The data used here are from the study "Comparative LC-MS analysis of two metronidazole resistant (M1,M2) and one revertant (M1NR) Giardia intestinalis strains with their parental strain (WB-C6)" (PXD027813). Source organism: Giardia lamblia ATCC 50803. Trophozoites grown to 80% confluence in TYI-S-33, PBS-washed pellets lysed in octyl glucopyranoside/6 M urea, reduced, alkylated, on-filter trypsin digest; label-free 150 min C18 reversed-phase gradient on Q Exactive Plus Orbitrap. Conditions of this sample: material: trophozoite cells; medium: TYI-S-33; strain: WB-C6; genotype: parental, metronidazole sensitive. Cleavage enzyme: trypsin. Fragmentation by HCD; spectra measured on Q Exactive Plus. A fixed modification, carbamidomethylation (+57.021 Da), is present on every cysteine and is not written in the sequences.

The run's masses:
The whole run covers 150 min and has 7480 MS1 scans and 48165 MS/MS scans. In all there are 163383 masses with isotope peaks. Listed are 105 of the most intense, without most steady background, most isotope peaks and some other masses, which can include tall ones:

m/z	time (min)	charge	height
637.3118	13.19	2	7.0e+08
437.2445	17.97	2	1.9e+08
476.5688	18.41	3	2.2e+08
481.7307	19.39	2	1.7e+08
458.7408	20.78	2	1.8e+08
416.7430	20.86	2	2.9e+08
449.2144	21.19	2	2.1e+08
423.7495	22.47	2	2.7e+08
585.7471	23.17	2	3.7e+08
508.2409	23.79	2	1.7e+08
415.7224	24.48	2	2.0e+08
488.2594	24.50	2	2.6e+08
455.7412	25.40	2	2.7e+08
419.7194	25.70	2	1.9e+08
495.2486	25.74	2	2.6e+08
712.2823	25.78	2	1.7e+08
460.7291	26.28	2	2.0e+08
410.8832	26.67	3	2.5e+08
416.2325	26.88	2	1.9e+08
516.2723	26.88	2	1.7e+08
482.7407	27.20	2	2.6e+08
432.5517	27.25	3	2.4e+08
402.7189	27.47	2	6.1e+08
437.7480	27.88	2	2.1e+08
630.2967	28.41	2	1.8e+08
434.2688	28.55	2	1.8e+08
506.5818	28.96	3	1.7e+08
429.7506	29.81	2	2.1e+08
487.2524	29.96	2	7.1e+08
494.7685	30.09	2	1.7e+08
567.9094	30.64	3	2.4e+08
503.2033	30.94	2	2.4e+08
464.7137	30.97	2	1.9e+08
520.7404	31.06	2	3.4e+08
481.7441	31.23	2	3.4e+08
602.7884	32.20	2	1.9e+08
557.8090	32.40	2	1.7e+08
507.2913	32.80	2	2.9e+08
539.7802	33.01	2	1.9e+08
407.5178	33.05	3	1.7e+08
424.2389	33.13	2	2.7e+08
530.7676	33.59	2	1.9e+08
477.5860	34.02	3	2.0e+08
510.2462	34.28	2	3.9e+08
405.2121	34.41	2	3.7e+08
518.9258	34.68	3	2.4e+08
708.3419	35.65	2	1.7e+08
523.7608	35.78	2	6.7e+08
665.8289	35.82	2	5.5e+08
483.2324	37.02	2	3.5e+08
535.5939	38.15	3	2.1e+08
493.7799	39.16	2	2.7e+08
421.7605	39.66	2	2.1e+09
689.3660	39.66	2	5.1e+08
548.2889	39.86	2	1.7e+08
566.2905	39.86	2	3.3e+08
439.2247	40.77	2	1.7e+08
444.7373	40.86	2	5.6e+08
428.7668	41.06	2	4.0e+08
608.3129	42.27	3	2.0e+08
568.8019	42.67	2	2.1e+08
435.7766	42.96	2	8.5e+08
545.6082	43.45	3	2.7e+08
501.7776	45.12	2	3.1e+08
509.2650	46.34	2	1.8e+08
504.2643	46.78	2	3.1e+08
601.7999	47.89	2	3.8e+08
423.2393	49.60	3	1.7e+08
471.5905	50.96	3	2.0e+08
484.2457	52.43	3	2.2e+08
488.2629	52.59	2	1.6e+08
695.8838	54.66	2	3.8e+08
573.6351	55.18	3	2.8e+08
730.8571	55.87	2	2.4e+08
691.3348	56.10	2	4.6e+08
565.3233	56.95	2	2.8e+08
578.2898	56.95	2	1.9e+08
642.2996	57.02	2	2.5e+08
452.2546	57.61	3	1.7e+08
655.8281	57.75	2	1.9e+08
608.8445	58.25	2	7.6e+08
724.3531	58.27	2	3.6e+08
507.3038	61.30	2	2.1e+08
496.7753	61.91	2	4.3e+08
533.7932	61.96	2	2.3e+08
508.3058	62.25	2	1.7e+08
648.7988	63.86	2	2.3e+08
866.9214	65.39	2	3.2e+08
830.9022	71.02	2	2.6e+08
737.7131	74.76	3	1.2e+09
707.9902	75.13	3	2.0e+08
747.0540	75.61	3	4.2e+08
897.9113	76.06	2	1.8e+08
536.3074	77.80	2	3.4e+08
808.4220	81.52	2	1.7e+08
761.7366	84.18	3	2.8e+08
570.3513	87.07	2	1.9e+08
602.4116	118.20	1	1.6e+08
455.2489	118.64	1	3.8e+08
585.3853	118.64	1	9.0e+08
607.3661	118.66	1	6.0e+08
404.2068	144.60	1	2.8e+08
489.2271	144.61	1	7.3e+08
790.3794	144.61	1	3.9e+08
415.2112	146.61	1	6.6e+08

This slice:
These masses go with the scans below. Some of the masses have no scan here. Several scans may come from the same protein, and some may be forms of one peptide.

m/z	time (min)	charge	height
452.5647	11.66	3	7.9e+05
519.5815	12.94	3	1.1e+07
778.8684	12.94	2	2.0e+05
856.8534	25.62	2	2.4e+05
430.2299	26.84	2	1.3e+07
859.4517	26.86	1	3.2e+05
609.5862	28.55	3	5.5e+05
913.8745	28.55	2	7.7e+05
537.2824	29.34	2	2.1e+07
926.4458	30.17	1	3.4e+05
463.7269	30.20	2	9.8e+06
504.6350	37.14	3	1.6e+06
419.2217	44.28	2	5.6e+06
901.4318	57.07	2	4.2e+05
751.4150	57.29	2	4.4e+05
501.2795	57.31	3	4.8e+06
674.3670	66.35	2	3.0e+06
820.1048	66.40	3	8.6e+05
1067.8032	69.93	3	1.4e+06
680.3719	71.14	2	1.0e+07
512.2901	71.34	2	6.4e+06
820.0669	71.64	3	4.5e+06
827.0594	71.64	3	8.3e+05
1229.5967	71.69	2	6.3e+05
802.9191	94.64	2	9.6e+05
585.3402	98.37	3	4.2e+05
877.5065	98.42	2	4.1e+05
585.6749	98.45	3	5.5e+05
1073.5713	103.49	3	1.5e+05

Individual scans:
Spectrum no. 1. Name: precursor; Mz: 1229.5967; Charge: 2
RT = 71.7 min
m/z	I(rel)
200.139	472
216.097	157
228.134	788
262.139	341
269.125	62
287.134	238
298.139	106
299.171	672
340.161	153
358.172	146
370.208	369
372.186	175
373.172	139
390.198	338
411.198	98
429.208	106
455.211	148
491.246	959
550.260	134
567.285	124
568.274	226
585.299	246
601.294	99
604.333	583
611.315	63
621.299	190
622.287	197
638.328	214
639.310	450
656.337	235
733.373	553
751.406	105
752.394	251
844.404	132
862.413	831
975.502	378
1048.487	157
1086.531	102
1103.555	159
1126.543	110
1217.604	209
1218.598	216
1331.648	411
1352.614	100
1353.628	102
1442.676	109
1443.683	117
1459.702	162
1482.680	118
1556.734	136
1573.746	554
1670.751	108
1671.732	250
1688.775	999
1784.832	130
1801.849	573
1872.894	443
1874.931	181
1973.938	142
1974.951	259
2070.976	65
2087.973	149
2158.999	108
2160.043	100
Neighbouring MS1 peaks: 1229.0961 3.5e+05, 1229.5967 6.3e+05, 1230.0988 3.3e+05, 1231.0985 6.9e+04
Annotation: 262.139 y2 +DK, 390.198 y3 +Q, 491.246 y4 +T, 604.333 y5 +L, 733.373 y6 +E, 862.413 y7 +E, 975.502 y8 +I, 1103.555 y9 +Q, 1217.604 y10 +N, 1331.648 y11 +N, 1459.702 y12 +Q, 1573.746 y13 +N, 1688.775 y14 +D, 1801.849 y15 +I, 1872.894 y16 +A, 1973.938 y17 +T, 2087.973 y18 +N, 2158.999 y19 +A, 228.134 b2 +NI, 299.171 b3 +A, 370.208 b4 +A, 585.299 b6 +NT, 656.337 b7 +A, 1126.543 b11, 1482.680 b14 +NNQ, 372.186 y3-H2O, 373.172 y3-NH3, 844.404 y7-H2O, 1086.531 y9-NH3, 1442.676 y12-NH3, 1556.734 y13-NH3, 1670.751 y14-H2O, 1671.732 y14-NH3, 1784.832 y15-NH3, 2070.976 y18-NH3, 567.285 b6-H2O, 568.274 b6-NH3, 638.328 b7-H2O, 639.310 b7-NH3, 751.406 b8-H2O, 752.394 b8-NH3, 200.139 a2, 216.097 NT internal, 269.125 ANT-H2O internal, 287.134 ANT internal, 358.172 AANT internal, 1218.598 y10 iso1, 1443.683 y12-NH3 iso1, 1974.951 y17 iso1
Peptide: NIAANTAIDNQNNQIEELTQDK picked at isotope +1 (99%)
Protein: Coiled-coil protein (GL50803_0015591, A0A644F565)

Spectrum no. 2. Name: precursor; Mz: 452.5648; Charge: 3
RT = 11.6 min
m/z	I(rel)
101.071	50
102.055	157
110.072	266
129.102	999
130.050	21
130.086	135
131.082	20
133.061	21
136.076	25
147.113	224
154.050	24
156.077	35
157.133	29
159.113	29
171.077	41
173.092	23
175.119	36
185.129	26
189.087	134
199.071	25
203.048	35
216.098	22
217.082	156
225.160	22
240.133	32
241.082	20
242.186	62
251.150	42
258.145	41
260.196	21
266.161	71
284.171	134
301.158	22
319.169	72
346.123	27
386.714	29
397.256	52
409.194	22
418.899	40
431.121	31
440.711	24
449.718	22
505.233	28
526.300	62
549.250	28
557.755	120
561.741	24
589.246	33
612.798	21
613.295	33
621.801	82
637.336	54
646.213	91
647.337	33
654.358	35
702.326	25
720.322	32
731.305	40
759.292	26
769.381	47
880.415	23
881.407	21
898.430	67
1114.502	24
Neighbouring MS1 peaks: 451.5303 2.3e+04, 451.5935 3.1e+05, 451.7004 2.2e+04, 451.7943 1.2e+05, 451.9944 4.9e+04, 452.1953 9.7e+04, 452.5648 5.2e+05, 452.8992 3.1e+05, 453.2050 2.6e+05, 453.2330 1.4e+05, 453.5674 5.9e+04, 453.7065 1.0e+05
Annotation: 147.113 y1 +K, 284.171 y2 +H, 397.256 y3 +I, 526.300 y4 +E, 654.358 y5 +Q, 769.381 y6 +D, 898.430 y7 +E, 449.718 y7 2+, 1114.502 y9 +SE, 557.755 y9 2+, 621.801 y10 2+ +K, 242.186 b2 +LK, 702.326 b6, 129.102 y1-H2O, 130.086 y1-NH3, 266.161 y2-H2O, 637.336 y5-NH3, 319.169 y5-NH3 2+, 880.415 y7-H2O, 881.407 y7-NH3, 440.711 y7-H2O 2+, 505.233 y8-H2O 2+, 612.798 y10-H2O 2+, 225.160 b2-NH3, 346.123 SEE internal, 101.071 Q immonium, 102.055 E immonium, 110.072 H immonium
Peptide: LKSEEDQEIHK (99%)
Protein: Coiled-coil protein (GL50803_0015591, A0A644F565)

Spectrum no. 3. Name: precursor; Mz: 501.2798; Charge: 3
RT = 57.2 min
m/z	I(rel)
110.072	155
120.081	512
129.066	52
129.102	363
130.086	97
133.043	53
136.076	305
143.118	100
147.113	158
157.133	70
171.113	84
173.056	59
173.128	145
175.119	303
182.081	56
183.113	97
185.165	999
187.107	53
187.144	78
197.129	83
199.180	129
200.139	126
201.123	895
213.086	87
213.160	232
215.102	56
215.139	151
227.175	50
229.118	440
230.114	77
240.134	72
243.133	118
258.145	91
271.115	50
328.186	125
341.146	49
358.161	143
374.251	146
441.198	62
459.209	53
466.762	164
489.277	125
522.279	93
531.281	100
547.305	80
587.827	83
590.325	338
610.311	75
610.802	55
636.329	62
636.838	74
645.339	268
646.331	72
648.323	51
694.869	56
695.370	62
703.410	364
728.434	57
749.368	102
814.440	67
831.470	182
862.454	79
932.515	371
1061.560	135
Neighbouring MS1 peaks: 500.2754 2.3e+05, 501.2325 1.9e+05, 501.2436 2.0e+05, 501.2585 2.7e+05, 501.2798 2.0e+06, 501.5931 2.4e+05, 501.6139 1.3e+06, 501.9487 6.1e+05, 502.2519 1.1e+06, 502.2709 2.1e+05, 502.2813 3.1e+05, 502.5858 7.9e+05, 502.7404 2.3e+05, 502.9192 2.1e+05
Annotation: 175.119 y1 +R, 374.251 y3 +AK, 489.277 y4 +D, 590.325 y5 +T, 703.410 y6 +L, 831.470 y7 +Q, 932.515 y8 +T, 466.762 y8 2+, 1061.560 y9 +E, 531.281 y9 2+, 587.827 y10 2+ +L, 645.339 y11 2+ +D, 694.869 y12 2+ +V, 213.160 b2 +IV, 328.186 b3 +D, 814.440 y7-NH3, 522.279 y9-H2O 2+, 636.329 y11-H2O 2+, 185.165 a2, 187.107 VD-CO internal, 187.144 LT-CO internal, 197.129 LT-H2O internal, 200.139 AK internal, 201.123 DL-CO internal, 215.102 VD internal, 215.139 LT internal, 229.118 DL internal, 230.114 TQ internal, 243.133 LE internal, 358.161 DLE internal, 459.209 DLET internal, 695.370 y12 2+ iso1
Peptide: IVDLETQLTDAKR (99%)
Protein: Coiled-coil protein (GL50803_0015591, A0A644F565)

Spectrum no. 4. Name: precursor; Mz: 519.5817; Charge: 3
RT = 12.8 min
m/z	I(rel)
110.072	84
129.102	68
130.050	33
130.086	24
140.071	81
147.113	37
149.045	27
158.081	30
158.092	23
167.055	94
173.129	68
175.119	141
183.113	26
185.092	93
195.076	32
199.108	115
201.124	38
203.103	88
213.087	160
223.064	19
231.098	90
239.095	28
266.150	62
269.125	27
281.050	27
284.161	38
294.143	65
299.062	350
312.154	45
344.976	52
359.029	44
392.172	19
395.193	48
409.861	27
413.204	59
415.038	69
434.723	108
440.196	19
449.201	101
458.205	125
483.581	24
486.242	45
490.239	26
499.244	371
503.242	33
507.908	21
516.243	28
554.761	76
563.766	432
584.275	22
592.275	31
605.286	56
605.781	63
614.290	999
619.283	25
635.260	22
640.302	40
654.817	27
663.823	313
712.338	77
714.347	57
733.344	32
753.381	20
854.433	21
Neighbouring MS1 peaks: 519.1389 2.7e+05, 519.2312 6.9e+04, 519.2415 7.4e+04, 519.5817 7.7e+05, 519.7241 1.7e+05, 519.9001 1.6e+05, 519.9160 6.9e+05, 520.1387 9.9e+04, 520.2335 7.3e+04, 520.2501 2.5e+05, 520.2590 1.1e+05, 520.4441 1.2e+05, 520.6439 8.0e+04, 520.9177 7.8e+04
Annotation: 175.119 y1 +R, 486.242 y4 +SSH, 712.338 y6 +PE, 434.723 y7 2+ +R, 499.244 y8 2+ +E, 563.766 y9 2+ +E, 614.290 y10 2+ +T, 409.861 y10 3+, 663.823 y11 2+ +V, 714.347 y12 2+ +T, 231.098 b2 +ET, 158.092 y1-NH3, 490.239 y8-H2O 2+, 554.761 y9-H2O 2+, 605.286 y10-H2O 2+, 605.781 y10-NH3 2+, 654.817 y11-H2O 2+, 213.087 b2-H2O, 312.154 b3-H2O, 413.204 b4-H2O, 203.103 a2, 173.129 TV-CO internal, 183.113 TV-H2O internal, 201.124 TV internal, 516.243 TEER internal, 110.072 H immonium
Peptide: ETVTEERPESSHR (99%)
Protein: Coiled-coil protein (GL50803_0015591, A0A644F565)

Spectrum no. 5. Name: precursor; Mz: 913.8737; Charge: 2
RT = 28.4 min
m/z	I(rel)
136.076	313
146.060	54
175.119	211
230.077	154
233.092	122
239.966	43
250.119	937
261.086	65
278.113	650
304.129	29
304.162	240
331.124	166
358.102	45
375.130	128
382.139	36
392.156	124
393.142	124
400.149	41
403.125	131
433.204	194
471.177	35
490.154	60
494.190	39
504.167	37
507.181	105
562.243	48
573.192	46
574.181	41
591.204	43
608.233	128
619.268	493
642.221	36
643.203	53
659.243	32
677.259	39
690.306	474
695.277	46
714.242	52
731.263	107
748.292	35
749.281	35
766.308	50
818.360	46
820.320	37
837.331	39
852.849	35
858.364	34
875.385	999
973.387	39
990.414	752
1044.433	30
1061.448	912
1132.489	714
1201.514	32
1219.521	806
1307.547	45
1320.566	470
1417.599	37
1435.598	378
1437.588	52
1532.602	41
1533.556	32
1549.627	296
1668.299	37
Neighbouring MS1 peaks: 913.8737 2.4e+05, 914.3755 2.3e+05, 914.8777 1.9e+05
Annotation: 175.119 y1 +R, 304.162 y2 +E, 433.204 y3 +E, 562.243 y4 +E, 619.268 y5 +G, 690.306 y6 +A, 818.360 y7 +Q, 875.385 y8 +G, 990.414 y9 +D, 1061.448 y10 +A, 1132.489 y11 +A, 1219.521 y12 +S, 1320.566 y13 +T, 1435.598 y14 +D, 1549.627 y15 +N, 278.113 b2 +NY, 392.156 b3 +N, 507.181 b4 +D, 608.233 b5 +T, 766.308 b7 +SA, 837.331 b8 +A, 858.364 y8-NH3, 973.387 y9-NH3, 1044.433 y10-NH3, 1201.514 y12-H2O, 1417.599 y14-H2O, 1532.602 y15-NH3, 261.086 b2-NH3, 375.130 b3-NH3, 490.154 b4-NH3, 591.204 b5-NH3, 677.259 b6-H2O, 748.292 b7-H2O, 749.281 b7-NH3, 820.320 b8-NH3, 250.119 a2, 230.077 ND internal, 331.124 NDT internal, 393.142 YND internal, 494.190 YNDT internal, 136.076 Y immonium
Peptide: NYNDTSAADGQAGEEER (99%)
Protein: Coiled-coil protein (GL50803_0015591, A0A644F565)

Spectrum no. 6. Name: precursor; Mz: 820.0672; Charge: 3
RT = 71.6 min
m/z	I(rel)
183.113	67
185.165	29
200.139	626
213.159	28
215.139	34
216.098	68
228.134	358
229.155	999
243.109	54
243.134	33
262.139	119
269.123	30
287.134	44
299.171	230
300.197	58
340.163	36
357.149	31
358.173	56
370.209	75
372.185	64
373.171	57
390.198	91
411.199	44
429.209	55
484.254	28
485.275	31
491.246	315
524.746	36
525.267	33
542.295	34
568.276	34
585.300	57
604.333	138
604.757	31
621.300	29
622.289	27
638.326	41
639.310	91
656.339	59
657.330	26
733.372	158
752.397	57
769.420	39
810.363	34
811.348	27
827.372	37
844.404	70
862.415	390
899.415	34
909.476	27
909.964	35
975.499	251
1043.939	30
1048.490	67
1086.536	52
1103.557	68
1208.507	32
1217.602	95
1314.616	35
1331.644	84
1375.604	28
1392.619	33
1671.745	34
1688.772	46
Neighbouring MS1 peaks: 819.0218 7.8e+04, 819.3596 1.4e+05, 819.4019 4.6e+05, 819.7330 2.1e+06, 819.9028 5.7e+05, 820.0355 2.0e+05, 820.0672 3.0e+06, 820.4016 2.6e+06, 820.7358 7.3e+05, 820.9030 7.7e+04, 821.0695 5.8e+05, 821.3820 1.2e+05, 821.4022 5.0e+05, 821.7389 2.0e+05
Annotation: 262.139 y2 +DK, 390.198 y3 +Q, 491.246 y4 +T, 604.333 y5 +L, 733.372 y6 +E, 862.415 y7 +E, 975.499 y8 +I, 1103.557 y9 +Q, 1217.602 y10 +N, 1331.644 y11 +N, 1688.772 y14 +DNQ, 228.134 b2 +NI, 299.171 b3 +A, 370.209 b4 +A, 484.254 b5 +N, 585.300 b6 +T, 656.339 b7 +A, 769.420 b8 +I, 372.185 y3-H2O, 373.171 y3-NH3, 844.404 y7-H2O, 1086.536 y9-NH3, 1314.616 y11-NH3, 1671.745 y14-NH3, 568.276 b6-NH3, 638.326 b7-H2O, 639.310 b7-NH3, 752.397 b8-NH3, 200.139 a2, 215.139 LT internal, 216.098 NT internal, 243.109 NQ internal, 243.134 IE internal, 269.123 ANT-H2O internal, 287.134 ANT internal, 357.149 NQN internal, 358.173 AANT internal
Peptide: NIAANTAIDNQNNQIEELTQDK picked at isotope +1 (99%)
Protein: Coiled-coil protein (GL50803_0015591, A0A644F565)

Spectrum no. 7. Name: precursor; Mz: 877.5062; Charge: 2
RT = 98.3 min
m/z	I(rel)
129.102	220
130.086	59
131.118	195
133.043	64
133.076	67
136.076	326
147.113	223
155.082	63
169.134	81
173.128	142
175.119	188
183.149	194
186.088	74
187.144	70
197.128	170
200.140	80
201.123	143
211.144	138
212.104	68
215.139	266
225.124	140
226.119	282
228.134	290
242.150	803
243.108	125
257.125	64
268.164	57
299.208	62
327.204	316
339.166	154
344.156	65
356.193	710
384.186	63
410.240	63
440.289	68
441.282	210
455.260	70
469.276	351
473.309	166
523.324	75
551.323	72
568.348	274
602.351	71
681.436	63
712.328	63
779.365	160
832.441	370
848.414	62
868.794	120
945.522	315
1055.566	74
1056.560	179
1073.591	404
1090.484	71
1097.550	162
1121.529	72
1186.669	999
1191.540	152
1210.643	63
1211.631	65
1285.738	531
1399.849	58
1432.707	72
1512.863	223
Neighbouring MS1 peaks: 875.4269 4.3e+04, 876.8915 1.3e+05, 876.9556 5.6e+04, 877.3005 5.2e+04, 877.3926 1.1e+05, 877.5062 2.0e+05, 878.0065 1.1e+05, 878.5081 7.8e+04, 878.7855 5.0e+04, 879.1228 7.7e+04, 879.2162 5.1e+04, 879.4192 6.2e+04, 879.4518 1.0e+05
Annotation: 147.113 y1 +K, 473.309 y4 +NLV, 602.351 y5 +E, 832.441 y7 +TE, 945.522 y8 +L, 1073.591 y9 +Q, 1186.669 y10 +I, 1285.738 y11 +V, 1512.863 y13 +NL, 242.150 b2 +LQ, 356.193 b3 +N, 469.276 b4 +L, 568.348 b5 +V, 681.436 b6 +I, 129.102 y1-H2O, 130.086 y1-NH3, 1055.566 y9-H2O, 1056.560 y9-NH3, 225.124 b2-NH3, 339.166 b3-NH3, 551.323 b5-NH3, 441.282 a4, 187.144 LT-CO internal, 197.128 LT-H2O internal, 200.140 NL-CO internal, 215.139 LT internal, 228.134 NL internal, 243.108 QN internal, 327.204 NLV internal, 440.289 NLVI internal, 455.260 QNLV internal
Peptide: LQNLVIQLTEENLVK (99%)
Protein: Coiled-coil protein (GL50803_0015591, A0A644F565)

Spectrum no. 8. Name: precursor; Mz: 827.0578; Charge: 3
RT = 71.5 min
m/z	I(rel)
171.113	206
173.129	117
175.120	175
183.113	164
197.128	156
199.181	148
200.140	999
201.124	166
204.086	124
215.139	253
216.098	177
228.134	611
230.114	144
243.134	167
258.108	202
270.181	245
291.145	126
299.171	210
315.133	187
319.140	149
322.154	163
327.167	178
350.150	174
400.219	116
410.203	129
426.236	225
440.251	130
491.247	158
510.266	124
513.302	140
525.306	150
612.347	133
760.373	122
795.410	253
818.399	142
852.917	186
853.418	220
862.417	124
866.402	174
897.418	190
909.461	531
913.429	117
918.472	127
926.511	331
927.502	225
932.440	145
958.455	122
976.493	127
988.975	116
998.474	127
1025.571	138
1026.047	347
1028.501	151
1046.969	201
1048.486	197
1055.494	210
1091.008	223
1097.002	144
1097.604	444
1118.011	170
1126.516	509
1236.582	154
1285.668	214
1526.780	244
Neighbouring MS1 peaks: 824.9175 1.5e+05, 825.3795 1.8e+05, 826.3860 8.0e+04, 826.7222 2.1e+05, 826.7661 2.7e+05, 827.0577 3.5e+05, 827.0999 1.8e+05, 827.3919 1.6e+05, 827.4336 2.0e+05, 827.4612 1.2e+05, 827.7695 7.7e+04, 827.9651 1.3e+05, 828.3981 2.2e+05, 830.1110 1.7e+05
Annotation: 491.247 y4, 862.417 y7 +EEL, 998.474 y17 2+, 1055.494 y18 2+ +N, 1091.008 y19 2+ +A, 1126.516 y20 2+ +A, 228.134 b2 +NI, 299.171 b3 +A, 1046.969 y18-NH3 2+, 1118.011 y20-NH3 2+, 200.140 a2, 400.219 NTAI internal
Peptide: NIAANTAIDNQNNQIEELTQDK with a sodium ion in place of a proton (+21.982 Da); the site is not settled (30%); or another sequence or form (70%)
Protein: Coiled-coil protein (GL50803_0015591, A0A644F565), if the peptide is right

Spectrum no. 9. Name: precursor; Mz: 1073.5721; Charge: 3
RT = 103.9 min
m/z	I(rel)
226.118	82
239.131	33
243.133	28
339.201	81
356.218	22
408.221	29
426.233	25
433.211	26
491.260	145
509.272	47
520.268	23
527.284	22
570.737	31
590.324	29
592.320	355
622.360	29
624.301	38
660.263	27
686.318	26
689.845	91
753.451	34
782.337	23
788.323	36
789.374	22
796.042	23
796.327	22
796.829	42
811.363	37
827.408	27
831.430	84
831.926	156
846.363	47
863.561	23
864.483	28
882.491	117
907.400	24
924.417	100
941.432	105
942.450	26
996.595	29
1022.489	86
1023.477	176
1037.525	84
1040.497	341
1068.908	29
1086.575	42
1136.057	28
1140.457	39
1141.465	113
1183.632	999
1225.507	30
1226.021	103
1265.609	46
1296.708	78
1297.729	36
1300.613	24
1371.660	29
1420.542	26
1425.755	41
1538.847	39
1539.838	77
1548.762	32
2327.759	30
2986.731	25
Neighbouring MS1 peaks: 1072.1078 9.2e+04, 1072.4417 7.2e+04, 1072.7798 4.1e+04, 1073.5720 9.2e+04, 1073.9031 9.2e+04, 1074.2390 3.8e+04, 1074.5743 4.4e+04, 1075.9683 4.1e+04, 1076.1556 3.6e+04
Annotation: 1086.575 y10, 1183.632 y11 +P, 592.320 y11 2+, 1296.708 y12 +I, 1425.755 y13 +E, 1538.847 y14 +I, 941.432 b9, 1040.497 b10 +V, 1265.609 b12 +PQ, 624.301 b6-NH3, 1022.489 b10-H2O, 1023.477 b10-NH3, 1548.762 b15-H2O, 226.118 PQ internal, 243.133 IE internal, 339.201 PQL internal, 356.218 IIE internal, 426.233 PQLS internal, 527.284 PQLST internal, 1539.838 y14 iso1
Peptide: QIVDNAGNEVPQLSTIIEIPPSATNNEIIK picked at isotope +1 (85%); or another sequence or form (15%)
Protein: Coiled-coil protein (GL50803_0015591, A0A644F565)

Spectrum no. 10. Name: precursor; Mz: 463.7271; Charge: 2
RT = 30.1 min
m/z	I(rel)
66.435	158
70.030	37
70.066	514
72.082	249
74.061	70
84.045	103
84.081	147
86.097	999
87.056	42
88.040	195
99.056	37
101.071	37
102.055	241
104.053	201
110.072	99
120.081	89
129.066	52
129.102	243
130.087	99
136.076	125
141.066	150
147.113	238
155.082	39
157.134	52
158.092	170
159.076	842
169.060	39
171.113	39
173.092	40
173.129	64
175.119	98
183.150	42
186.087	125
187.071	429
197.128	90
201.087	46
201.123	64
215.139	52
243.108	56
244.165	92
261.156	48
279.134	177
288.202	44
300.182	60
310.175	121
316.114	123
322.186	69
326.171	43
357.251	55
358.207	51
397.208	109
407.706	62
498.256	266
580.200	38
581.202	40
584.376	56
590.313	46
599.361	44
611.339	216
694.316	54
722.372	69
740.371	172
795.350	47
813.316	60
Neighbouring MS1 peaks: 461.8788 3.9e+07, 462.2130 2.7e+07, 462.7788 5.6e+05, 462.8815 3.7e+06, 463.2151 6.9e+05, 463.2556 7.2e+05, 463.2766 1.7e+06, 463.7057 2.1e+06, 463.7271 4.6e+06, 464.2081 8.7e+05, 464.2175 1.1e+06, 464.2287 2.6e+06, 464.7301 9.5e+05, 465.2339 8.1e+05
Annotation: 147.113 y1 +K, 310.175 y2 +Y, 397.208 y3 +S, 498.256 y4 +T, 611.339 y5 +I, 187.071 b2 +DA, 316.114 b3 +E, 129.102 y1-H2O, 130.087 y1-NH3, 722.372 y6-H2O, 169.060 b2-H2O, 88.040 a1, 159.076 a2, 173.092 AE-CO internal, 197.128 IT-H2O internal, 201.087 AE internal, 215.139 IT internal, 74.061 T immonium, 84.045 E-H2O immonium, 84.081 K-NH3 immonium, 86.097 L/I immonium, 102.055 E immonium, 136.076 Y immonium
Peptide: DAEITSYK (99%)
Protein: Coiled-coil protein (GL50803_0015591, A0A644F565)

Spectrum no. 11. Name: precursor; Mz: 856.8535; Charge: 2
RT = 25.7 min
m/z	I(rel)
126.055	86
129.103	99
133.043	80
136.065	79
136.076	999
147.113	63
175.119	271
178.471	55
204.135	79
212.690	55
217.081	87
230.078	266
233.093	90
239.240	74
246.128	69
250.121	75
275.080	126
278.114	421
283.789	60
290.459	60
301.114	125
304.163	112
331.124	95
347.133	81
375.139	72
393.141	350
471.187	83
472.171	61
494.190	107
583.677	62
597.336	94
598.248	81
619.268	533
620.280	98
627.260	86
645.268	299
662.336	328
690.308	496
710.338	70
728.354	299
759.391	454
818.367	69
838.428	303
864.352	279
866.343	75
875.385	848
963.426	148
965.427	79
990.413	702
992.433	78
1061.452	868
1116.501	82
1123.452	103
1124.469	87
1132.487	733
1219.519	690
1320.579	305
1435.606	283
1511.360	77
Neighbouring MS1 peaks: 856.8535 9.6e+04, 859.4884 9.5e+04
Relative to scan 5, the neutral mass is about 114.04 Da lighter. Shared peaks include scan 5's y7, y8, y9, y10, y11, y12, y13 and y14. Shifted by that mass: that scan's b3 to 278.114 (b2 here), b4 to 393.141 (b3 here), b5 to 494.190 (b4 here).
Annotation: 175.119 y1 +R, 304.163 y2 +E, 619.268 y5 +GEE, 690.308 y6 +A, 818.367 y7 +Q, 875.385 y8 +G, 990.413 y9 +D, 1061.452 y10 +A, 1132.487 y11 +A, 1219.519 y12 +S, 1320.579 y13 +T, 1435.606 y14 +D, 278.114 b2 +YN, 393.141 b3 +D, 494.190 b4 +T, 250.121 a2, 217.081 DT internal, 230.078 ND internal, 301.114 DGQ internal, 331.124 NDT internal, 136.076 Y immonium
Peptide: YNDTSAADGQAGEEER (99%)
Protein: Coiled-coil protein (GL50803_0015591, A0A644F565)

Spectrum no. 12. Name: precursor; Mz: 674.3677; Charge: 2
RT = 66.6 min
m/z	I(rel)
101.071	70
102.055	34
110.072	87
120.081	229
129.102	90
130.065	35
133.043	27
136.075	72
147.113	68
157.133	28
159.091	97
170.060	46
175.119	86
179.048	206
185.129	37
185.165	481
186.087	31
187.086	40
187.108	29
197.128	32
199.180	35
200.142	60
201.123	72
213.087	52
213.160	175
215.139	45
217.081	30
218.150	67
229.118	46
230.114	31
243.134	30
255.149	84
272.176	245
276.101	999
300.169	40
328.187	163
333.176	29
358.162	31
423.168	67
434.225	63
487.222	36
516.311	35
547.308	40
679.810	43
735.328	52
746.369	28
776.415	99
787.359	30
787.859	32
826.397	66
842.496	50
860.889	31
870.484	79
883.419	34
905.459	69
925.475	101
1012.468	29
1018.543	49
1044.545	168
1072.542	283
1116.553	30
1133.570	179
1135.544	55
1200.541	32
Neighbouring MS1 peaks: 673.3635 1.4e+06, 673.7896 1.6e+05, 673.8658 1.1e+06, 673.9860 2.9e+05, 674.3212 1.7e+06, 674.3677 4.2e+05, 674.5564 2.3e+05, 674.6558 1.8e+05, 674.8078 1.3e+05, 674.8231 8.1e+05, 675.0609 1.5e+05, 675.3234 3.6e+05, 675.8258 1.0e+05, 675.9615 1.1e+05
Annotation: 147.113 y1 +K, 218.150 y2 +A, 333.176 y3 +D, 434.225 y4 +T, 547.308 y5 +L, 776.415 y7 +TQ, 905.459 y8 +E, 1018.543 y9 +L, 1133.570 y10 +D, 213.160 b2 +IV, 328.187 b3 +D, 129.102 y1-H2O, 201.123 y2-NH3, 185.165 a2, 358.162 DLE internal, 101.071 Q immonium, 102.055 E immonium
Peptide: IVDLETQLTDAK picked at isotope +2 (99%)
Protein: Coiled-coil protein (GL50803_0015591, A0A644F565)

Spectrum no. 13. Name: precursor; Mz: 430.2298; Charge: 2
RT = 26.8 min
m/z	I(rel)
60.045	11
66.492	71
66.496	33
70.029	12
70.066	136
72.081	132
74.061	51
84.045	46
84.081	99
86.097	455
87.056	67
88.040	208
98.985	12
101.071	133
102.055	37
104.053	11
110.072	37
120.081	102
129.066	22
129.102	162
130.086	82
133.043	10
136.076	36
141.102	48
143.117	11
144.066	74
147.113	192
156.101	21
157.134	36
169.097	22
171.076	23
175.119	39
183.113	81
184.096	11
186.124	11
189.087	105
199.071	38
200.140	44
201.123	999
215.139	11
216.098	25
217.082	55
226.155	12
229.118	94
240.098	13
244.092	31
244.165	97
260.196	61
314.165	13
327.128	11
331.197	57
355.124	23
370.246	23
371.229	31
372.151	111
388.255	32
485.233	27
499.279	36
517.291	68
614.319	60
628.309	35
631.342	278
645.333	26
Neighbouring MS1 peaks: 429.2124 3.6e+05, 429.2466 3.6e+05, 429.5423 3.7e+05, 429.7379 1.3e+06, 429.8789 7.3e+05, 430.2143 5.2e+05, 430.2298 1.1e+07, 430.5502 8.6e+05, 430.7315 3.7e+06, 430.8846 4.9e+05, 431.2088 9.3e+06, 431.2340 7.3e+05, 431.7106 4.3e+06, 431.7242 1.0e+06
Annotation: 147.113 y1 +K, 260.196 y2 +I, 388.255 y3 +Q, 631.342 y5 +NE, 229.118 b2 +DL, 129.102 y1-H2O, 130.086 y1-NH3, 370.246 y3-H2O, 371.229 y3-NH3, 614.319 y5-NH3, 88.040 a1, 201.123 a2, 216.098 NE-CO internal, 244.092 NE internal, 372.151 NEQ internal, 485.233 LNEQ internal, 84.045 E-H2O immonium, 84.081 K-NH3 immonium, 86.097 L/I immonium, 87.056 N immonium, 101.071 Q immonium, 102.055 E immonium
Peptide: DLNEQIK (99%)
Protein: Coiled-coil protein (GL50803_0015591, A0A644F565)

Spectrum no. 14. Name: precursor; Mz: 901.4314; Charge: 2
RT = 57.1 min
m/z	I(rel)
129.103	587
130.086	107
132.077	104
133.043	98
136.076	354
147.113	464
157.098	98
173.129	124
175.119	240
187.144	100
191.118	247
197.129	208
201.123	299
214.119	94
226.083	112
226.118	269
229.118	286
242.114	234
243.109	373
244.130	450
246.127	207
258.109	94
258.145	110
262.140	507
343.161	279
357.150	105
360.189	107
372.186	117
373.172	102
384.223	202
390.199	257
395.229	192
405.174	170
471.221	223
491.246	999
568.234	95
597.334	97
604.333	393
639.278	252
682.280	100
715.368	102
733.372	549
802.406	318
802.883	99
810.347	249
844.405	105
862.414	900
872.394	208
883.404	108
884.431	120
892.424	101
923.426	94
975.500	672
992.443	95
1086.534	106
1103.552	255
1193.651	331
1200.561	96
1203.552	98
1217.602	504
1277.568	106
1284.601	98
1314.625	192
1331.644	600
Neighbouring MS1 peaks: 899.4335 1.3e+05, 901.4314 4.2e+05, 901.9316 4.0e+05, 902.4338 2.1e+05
Annotation: 147.113 y1 +K, 262.140 y2 +D, 390.199 y3 +Q, 491.246 y4 +T, 604.333 y5 +L, 733.372 y6 +E, 862.414 y7 +E, 975.500 y8 +I, 1103.552 y9 +Q, 1217.602 y10 +N, 1331.644 y11 +N, 229.118 b2 +ID, 343.161 b3 +N, 471.221 b4 +Q, 129.103 y1-H2O, 130.086 y1-NH3, 244.130 y2-H2O, 372.186 y3-H2O, 373.172 y3-NH3, 715.368 y6-H2O, 844.405 y7-H2O, 1086.534 y9-NH3, 1314.625 y11-NH3, 568.234 b5-NH3, 682.280 b6-NH3, 923.426 b8-NH3, 201.123 a2, 892.424 parent-H2O 2+, 243.109 NQ internal, 357.150 NQN internal
Peptide: IDNQNNQIEELTQDK (99%)
Protein: Coiled-coil protein (GL50803_0015591, A0A644F565)

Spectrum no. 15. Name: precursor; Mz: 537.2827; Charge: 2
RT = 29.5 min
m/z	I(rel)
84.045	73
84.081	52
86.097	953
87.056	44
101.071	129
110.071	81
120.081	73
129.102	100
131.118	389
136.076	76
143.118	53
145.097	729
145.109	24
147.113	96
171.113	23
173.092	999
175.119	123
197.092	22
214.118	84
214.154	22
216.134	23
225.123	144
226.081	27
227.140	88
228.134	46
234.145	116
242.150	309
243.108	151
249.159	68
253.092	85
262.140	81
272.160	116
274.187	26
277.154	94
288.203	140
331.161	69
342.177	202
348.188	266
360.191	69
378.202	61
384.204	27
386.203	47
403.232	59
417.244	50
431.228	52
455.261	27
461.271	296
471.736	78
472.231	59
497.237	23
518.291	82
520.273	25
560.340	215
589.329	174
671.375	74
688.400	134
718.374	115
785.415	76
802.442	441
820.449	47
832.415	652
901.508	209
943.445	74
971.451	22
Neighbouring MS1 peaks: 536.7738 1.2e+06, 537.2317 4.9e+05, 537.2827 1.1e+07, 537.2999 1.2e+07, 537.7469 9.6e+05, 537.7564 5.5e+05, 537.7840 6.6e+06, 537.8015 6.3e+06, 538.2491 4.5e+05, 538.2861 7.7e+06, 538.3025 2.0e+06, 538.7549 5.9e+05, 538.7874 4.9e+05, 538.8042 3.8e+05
Annotation: 175.119 y1 +R, 288.203 y2 +L, 417.244 y3 +E, 518.291 y4 +T, 589.329 y5 +A, 718.374 y6 +E, 832.415 y7 +N, 242.150 b2 +LQ, 943.445 y8-NH3, 471.736 y8-H2O 2+, 472.231 y8-NH3 2+, 225.123 b2-NH3, 214.154 a2, 84.045 E-H2O immonium, 86.097 L/I immonium, 87.056 N immonium, 101.071 Q immonium
Peptide: LQNEATELR (99%)
Protein: Coiled-coil protein (GL50803_0015591, A0A644F565)
Likely interfering peptide: TAVNQVINSK/2 at m/z 537.30, with 147.113 y1, 173.092 b2, 234.145 y2, 272.160 b3, 348.188 y3, 386.203 b4, 461.271 y4, 560.340 y5, 688.400 y6, 802.442 y7, 901.508 y8

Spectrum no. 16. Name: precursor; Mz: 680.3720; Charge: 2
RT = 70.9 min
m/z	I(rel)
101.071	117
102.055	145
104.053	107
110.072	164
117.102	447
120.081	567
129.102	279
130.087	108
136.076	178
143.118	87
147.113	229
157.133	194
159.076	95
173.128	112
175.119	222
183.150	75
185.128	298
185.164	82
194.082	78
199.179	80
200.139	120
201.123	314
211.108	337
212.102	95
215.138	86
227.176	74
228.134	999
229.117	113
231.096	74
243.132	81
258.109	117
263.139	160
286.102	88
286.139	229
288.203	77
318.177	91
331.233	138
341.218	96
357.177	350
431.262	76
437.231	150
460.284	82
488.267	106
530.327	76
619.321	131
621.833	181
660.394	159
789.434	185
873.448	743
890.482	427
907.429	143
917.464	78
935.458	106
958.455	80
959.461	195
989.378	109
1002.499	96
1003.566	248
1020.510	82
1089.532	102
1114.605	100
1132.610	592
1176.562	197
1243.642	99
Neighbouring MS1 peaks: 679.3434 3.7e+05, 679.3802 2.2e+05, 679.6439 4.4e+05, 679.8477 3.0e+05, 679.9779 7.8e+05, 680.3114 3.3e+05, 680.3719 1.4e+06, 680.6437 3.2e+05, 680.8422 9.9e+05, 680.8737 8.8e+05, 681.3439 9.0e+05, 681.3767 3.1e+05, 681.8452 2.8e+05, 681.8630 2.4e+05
Annotation: 147.113 y1 +K, 331.233 y3 +AL, 660.394 y6 +SLE, 789.434 y7 +E, 890.482 y8 +T, 1003.566 y9 +L, 1132.610 y10 +E, 228.134 b2 +VQ, 357.177 b3 +E, 129.102 y1-H2O, 130.087 y1-NH3, 873.448 y8-NH3, 437.231 y8-NH3 2+, 1114.605 y10-H2O, 1243.642 y11-NH3, 621.833 y11-H2O 2+, 211.108 b2-NH3, 200.139 a2, 157.133 AL-CO internal, 173.128 SL-CO internal, 185.128 AL internal, 201.123 SL internal, 215.138 LT internal, 231.096 TE internal, 243.132 EL internal, 258.109 QE internal, 101.071 Q immonium, 102.055 E immonium
Peptide: VQELTESLEALK (99%)
Protein: Coiled-coil protein (GL50803_0015591, A0A644F565)

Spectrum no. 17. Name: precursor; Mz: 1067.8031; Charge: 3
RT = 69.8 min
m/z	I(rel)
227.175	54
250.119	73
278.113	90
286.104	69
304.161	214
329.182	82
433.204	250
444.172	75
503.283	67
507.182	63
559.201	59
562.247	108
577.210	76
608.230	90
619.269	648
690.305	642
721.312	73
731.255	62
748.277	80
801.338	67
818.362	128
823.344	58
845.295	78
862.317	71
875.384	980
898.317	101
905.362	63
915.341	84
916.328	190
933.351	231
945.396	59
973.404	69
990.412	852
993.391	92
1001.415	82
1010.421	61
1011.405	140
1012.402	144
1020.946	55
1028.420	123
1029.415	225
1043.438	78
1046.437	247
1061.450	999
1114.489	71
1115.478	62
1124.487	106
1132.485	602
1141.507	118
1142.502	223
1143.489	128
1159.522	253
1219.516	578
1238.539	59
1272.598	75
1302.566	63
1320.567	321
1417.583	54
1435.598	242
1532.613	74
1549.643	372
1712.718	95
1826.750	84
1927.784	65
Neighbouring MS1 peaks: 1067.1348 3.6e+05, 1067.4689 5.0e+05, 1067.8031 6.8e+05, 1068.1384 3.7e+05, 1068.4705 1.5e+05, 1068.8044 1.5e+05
Annotation: 304.161 y2 +ER, 433.204 y3 +E, 562.247 y4 +E, 619.269 y5 +G, 690.305 y6 +A, 818.362 y7 +Q, 875.384 y8 +G, 990.412 y9 +D, 1061.450 y10 +A, 1132.485 y11 +A, 1219.516 y12 +S, 1320.567 y13 +T, 1435.598 y14 +D, 1549.643 y15 +N, 1826.750 y17 +NY, 1927.784 y18 +T, 1020.946 y19 2+ +L, 577.210 b6, 748.277 b8 +GN, 862.317 b9 +N, 933.351 b10 +A, 1046.437 b11 +L, 1159.522 b12 +I, 1272.598 b13 +L, 801.338 y7-NH3, 1043.438 y10-H2O, 1302.566 y13-H2O, 1417.583 y14-H2O, 1532.613 y15-NH3, 905.362 y17-NH3 2+, 286.104 b3-H2O, 444.172 b5-H2O, 559.201 b6-H2O, 845.295 b9-NH3, 915.341 b10-H2O, 916.328 b10-NH3, 1028.420 b11-H2O, 1029.415 b11-NH3, 1141.507 b12-H2O, 1142.502 b12-NH3, 227.175 LI internal, 250.119 NY-CO internal, 278.113 NY internal, 329.182 LTN internal, 507.182 NYND internal
Peptide: TSDSADGNNALILTNYNDTSAADGQAGEEER picked at isotope +2 (99%)
Protein: Coiled-coil protein (GL50803_0015591, A0A644F565)

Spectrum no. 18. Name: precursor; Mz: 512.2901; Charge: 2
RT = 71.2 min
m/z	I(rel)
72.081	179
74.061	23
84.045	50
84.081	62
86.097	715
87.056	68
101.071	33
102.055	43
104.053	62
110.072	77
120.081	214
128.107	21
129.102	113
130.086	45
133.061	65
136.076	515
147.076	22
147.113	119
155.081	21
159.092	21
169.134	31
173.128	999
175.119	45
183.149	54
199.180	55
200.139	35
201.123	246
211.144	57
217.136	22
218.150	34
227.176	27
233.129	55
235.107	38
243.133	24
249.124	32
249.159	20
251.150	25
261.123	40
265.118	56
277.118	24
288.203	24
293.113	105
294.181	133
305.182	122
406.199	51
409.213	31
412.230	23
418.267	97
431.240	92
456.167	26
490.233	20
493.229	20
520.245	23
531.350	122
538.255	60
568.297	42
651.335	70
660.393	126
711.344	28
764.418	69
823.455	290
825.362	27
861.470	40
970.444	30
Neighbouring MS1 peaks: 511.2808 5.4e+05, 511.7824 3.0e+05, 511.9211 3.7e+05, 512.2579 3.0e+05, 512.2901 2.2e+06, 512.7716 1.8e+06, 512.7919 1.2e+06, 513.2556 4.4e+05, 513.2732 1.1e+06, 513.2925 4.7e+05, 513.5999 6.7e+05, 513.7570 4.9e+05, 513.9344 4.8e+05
Annotation: 147.113 y1 +K, 218.150 y2 +A, 305.182 y3 +S, 418.267 y4 +L, 531.350 y5 +I, 660.393 y6 +E, 823.455 y7 +Y, 412.230 y7 2+, 201.123 b2 +SL, 493.229 b4 +YE, 129.102 y1-H2O, 130.086 y1-NH3, 200.139 y2-H2O, 173.128 a2, 199.180 IL-CO internal, 227.176 IL internal, 243.133 EI internal, 265.118 YE-CO internal, 293.113 YE internal, 406.199 LYE internal, 84.045 E-H2O immonium, 84.081 K-NH3 immonium, 86.097 L/I immonium, 102.055 E immonium, 136.076 Y immonium
Peptide: SLYEILSAK (99%)
Protein: Coiled-coil protein (GL50803_0015591, A0A644F565)

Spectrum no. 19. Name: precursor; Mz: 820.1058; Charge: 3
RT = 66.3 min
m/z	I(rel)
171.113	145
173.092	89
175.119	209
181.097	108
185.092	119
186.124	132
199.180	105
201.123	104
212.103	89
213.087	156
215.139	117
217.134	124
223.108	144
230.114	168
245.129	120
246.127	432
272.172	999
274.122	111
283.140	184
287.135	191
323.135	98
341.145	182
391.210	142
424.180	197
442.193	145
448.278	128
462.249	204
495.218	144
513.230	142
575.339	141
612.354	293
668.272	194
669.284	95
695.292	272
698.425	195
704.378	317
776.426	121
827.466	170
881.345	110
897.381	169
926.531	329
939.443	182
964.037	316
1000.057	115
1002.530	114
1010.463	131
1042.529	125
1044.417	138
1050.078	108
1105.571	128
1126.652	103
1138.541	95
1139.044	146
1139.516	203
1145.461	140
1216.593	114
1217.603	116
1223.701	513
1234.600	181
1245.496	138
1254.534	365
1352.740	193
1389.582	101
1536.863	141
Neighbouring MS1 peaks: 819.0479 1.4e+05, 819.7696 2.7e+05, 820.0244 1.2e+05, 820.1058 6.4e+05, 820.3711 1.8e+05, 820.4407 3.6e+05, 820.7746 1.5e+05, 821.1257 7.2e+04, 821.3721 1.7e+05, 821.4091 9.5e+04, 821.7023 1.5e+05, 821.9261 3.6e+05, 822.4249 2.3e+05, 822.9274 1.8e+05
Annotation: 448.278 y4, 698.425 y6 +HI, 827.466 y7 +E, 926.531 y8 +V, 1126.652 y10 +TV, 1223.701 y11 +P, 612.354 y11 2+, 1352.740 y12 +E, 1536.863 y14 +AI, 964.037 y18 2+, 1050.078 y20 2+ +TA, 1105.571 b11, 1234.600 b12 +E, 213.087 b2-H2O, 341.145 b3-H2O, 442.193 b4-H2O, 513.230 b5-H2O, 1216.593 b12-H2O, 391.210 PGHV internal, 462.249 PGHVA internal, 1217.603 b12-H2O iso1
Peptide: ETQTAPGHVAIEPTVVEHISTLK picked at isotope +1 (90%)
Protein: Coiled-coil protein (GL50803_0015591, A0A644F565)

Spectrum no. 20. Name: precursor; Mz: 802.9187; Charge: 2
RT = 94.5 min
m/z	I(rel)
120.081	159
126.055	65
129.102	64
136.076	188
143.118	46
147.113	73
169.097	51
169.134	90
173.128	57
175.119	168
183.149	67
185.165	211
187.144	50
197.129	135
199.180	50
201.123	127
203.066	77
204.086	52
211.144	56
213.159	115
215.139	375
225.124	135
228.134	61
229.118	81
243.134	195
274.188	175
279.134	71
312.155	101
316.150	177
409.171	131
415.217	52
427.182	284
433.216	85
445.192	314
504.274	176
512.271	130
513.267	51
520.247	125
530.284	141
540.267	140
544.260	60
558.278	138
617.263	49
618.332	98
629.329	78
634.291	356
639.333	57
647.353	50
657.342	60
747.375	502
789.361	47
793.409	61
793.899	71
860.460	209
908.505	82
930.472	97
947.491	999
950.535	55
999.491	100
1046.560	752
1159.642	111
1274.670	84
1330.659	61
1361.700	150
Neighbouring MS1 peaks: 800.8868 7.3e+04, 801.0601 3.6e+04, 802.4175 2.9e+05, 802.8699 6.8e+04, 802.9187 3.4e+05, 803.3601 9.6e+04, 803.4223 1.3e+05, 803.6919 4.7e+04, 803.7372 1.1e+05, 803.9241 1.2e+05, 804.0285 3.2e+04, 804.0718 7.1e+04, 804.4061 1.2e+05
Annotation: 175.119 y1 +R, 433.216 y4 +GNS, 520.247 y5 +S, 634.291 y6 +N, 747.375 y7 +L, 860.460 y8 +L, 947.491 y9 +S, 1046.560 y10 +V, 1159.642 y11 +I, 1274.670 y12 +D, 1361.700 y13 +S, 243.134 b2 +EL, 445.192 b4 +SD, 558.278 b5 +I, 657.342 b6 +V, 617.263 y6-NH3, 930.472 y9-NH3, 629.329 y12-NH3 2+, 225.124 b2-H2O, 312.155 b3-H2O, 427.182 b4-H2O, 540.267 b5-H2O, 639.333 b6-H2O, 215.139 a2, 530.284 a5, 793.409 parent-H2O 2+, 793.899 parent-NH3 2+, 173.128 LS-CO internal, 185.165 IV-CO internal, 201.123 LS internal, 203.066 SD internal, 213.159 IV internal, 228.134 LN internal, 229.118 DI internal, 316.150 LSD internal, 415.217 SDIV internal
Peptide: ELSDIVSLLNSGNSR picked at isotope +1 (99%)
Protein: Coiled-coil protein (GL50803_0015591, A0A644F565)

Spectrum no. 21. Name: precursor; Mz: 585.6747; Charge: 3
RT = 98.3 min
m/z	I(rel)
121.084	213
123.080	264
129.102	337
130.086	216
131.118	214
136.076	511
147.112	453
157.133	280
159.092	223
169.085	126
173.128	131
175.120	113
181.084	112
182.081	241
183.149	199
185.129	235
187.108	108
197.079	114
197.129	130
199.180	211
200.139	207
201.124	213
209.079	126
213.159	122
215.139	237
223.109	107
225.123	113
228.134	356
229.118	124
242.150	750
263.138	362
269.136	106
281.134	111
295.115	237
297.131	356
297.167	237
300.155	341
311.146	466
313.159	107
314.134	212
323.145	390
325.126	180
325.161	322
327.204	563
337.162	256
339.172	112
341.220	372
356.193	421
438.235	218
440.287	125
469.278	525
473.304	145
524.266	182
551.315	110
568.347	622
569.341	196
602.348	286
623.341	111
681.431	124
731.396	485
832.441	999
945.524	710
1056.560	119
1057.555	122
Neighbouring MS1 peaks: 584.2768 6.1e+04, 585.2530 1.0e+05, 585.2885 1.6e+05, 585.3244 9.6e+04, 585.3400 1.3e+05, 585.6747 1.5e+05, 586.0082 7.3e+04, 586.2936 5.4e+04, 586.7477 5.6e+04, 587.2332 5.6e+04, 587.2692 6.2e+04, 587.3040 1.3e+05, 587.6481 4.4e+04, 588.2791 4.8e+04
Annotation: 147.112 y1 +K, 473.304 y4 +NLV, 602.348 y5 +E, 731.396 y6 +E, 832.441 y7 +T, 945.524 y8 +L, 242.150 b2 +LQ, 356.193 b3 +N, 469.278 b4 +L, 568.347 b5 +V, 681.431 b6 +I, 129.102 y1-H2O, 130.086 y1-NH3, 1056.560 y9-NH3, 225.123 b2-NH3, 339.172 b3-NH3, 551.315 b5-NH3, 327.204 NLV internal, 341.220 VIQ internal, 440.287 NLVI internal, 1057.555 y9-NH3 iso1
Peptide: LQNLVIQLTEENLVK picked at isotope +1 (99%)
Protein: Coiled-coil protein (GL50803_0015591, A0A644F565)

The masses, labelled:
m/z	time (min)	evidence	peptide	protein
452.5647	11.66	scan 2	LKSEEDQEIHK	Coiled-coil protein (A0A644F565)
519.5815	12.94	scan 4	ETVTEERPESSHR	Coiled-coil protein (A0A644F565)
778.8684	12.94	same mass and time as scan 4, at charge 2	ETVTEERPESSHR	Coiled-coil protein (A0A644F565)
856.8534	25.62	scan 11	YNDTSAADGQAGEEER	Coiled-coil protein (A0A644F565)
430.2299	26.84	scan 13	DLNEQIK	Coiled-coil protein (A0A644F565)
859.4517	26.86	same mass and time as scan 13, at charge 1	DLNEQIK	Coiled-coil protein (A0A644F565)
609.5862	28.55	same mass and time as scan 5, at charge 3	NYNDTSAADGQAGEEER	Coiled-coil protein (A0A644F565)
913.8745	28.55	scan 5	NYNDTSAADGQAGEEER	Coiled-coil protein (A0A644F565)
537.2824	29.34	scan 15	LQNEATELR	Coiled-coil protein (A0A644F565)
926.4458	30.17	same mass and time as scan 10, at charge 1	DAEITSYK	Coiled-coil protein (A0A644F565)
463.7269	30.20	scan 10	DAEITSYK	Coiled-coil protein (A0A644F565)
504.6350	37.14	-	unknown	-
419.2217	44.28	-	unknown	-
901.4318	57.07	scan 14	IDNQNNQIEELTQDK	Coiled-coil protein (A0A644F565)
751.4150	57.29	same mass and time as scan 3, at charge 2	IVDLETQLTDAKR	Coiled-coil protein (A0A644F565)
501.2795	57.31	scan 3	IVDLETQLTDAKR	Coiled-coil protein (A0A644F565)
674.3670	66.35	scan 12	IVDLETQLTDAK picked at isotope +2	Coiled-coil protein (A0A644F565)
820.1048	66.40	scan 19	ETQTAPGHVAIEPTVVEHISTLK picked at isotope +1	Coiled-coil protein (A0A644F565)
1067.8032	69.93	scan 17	TSDSADGNNALILTNYNDTSAADGQAGEEER picked at isotope +2	Coiled-coil protein (A0A644F565)
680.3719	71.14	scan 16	VQELTESLEALK	Coiled-coil protein (A0A644F565)
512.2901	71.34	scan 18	SLYEILSAK	Coiled-coil protein (A0A644F565)
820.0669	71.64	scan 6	NIAANTAIDNQNNQIEELTQDK picked at isotope +1	Coiled-coil protein (A0A644F565)
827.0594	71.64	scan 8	NIAANTAIDNQNNQIEELTQDK + a sodium ion in place of a proton (+21.982 Da) (site open) (only a guess)	Coiled-coil protein (A0A644F565), if the peptide is right
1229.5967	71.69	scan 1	NIAANTAIDNQNNQIEELTQDK picked at isotope +1	Coiled-coil protein (A0A644F565)
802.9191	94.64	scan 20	ELSDIVSLLNSGNSR picked at isotope +1	Coiled-coil protein (A0A644F565)
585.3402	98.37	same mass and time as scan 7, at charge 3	LQNLVIQLTEENLVK	Coiled-coil protein (A0A644F565)
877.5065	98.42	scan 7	LQNLVIQLTEENLVK	Coiled-coil protein (A0A644F565)
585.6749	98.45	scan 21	LQNLVIQLTEENLVK picked at isotope +1	Coiled-coil protein (A0A644F565)
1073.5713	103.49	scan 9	QIVDNAGNEVPQLSTIIEIPPSATNNEIIK picked at isotope +1	Coiled-coil protein (A0A644F565)

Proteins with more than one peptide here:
- Scans 1, 2, 3, 4, 5, 6, 7, 9, 10, 11, 12, 13, 14, 15, 16, 17, 18, 19, 20 and 21: 18 peptides of Coiled-coil protein (GL50803_0015591, A0A644F565). These scans cover residues 1078-1137, 1252-1263, 1266-1287, 1290-1304, 1352-1381, 1436-1466, 1504-1512, 1515-1527 and 1558-1581 of its 1595 residues. Scan 8 may belong here too.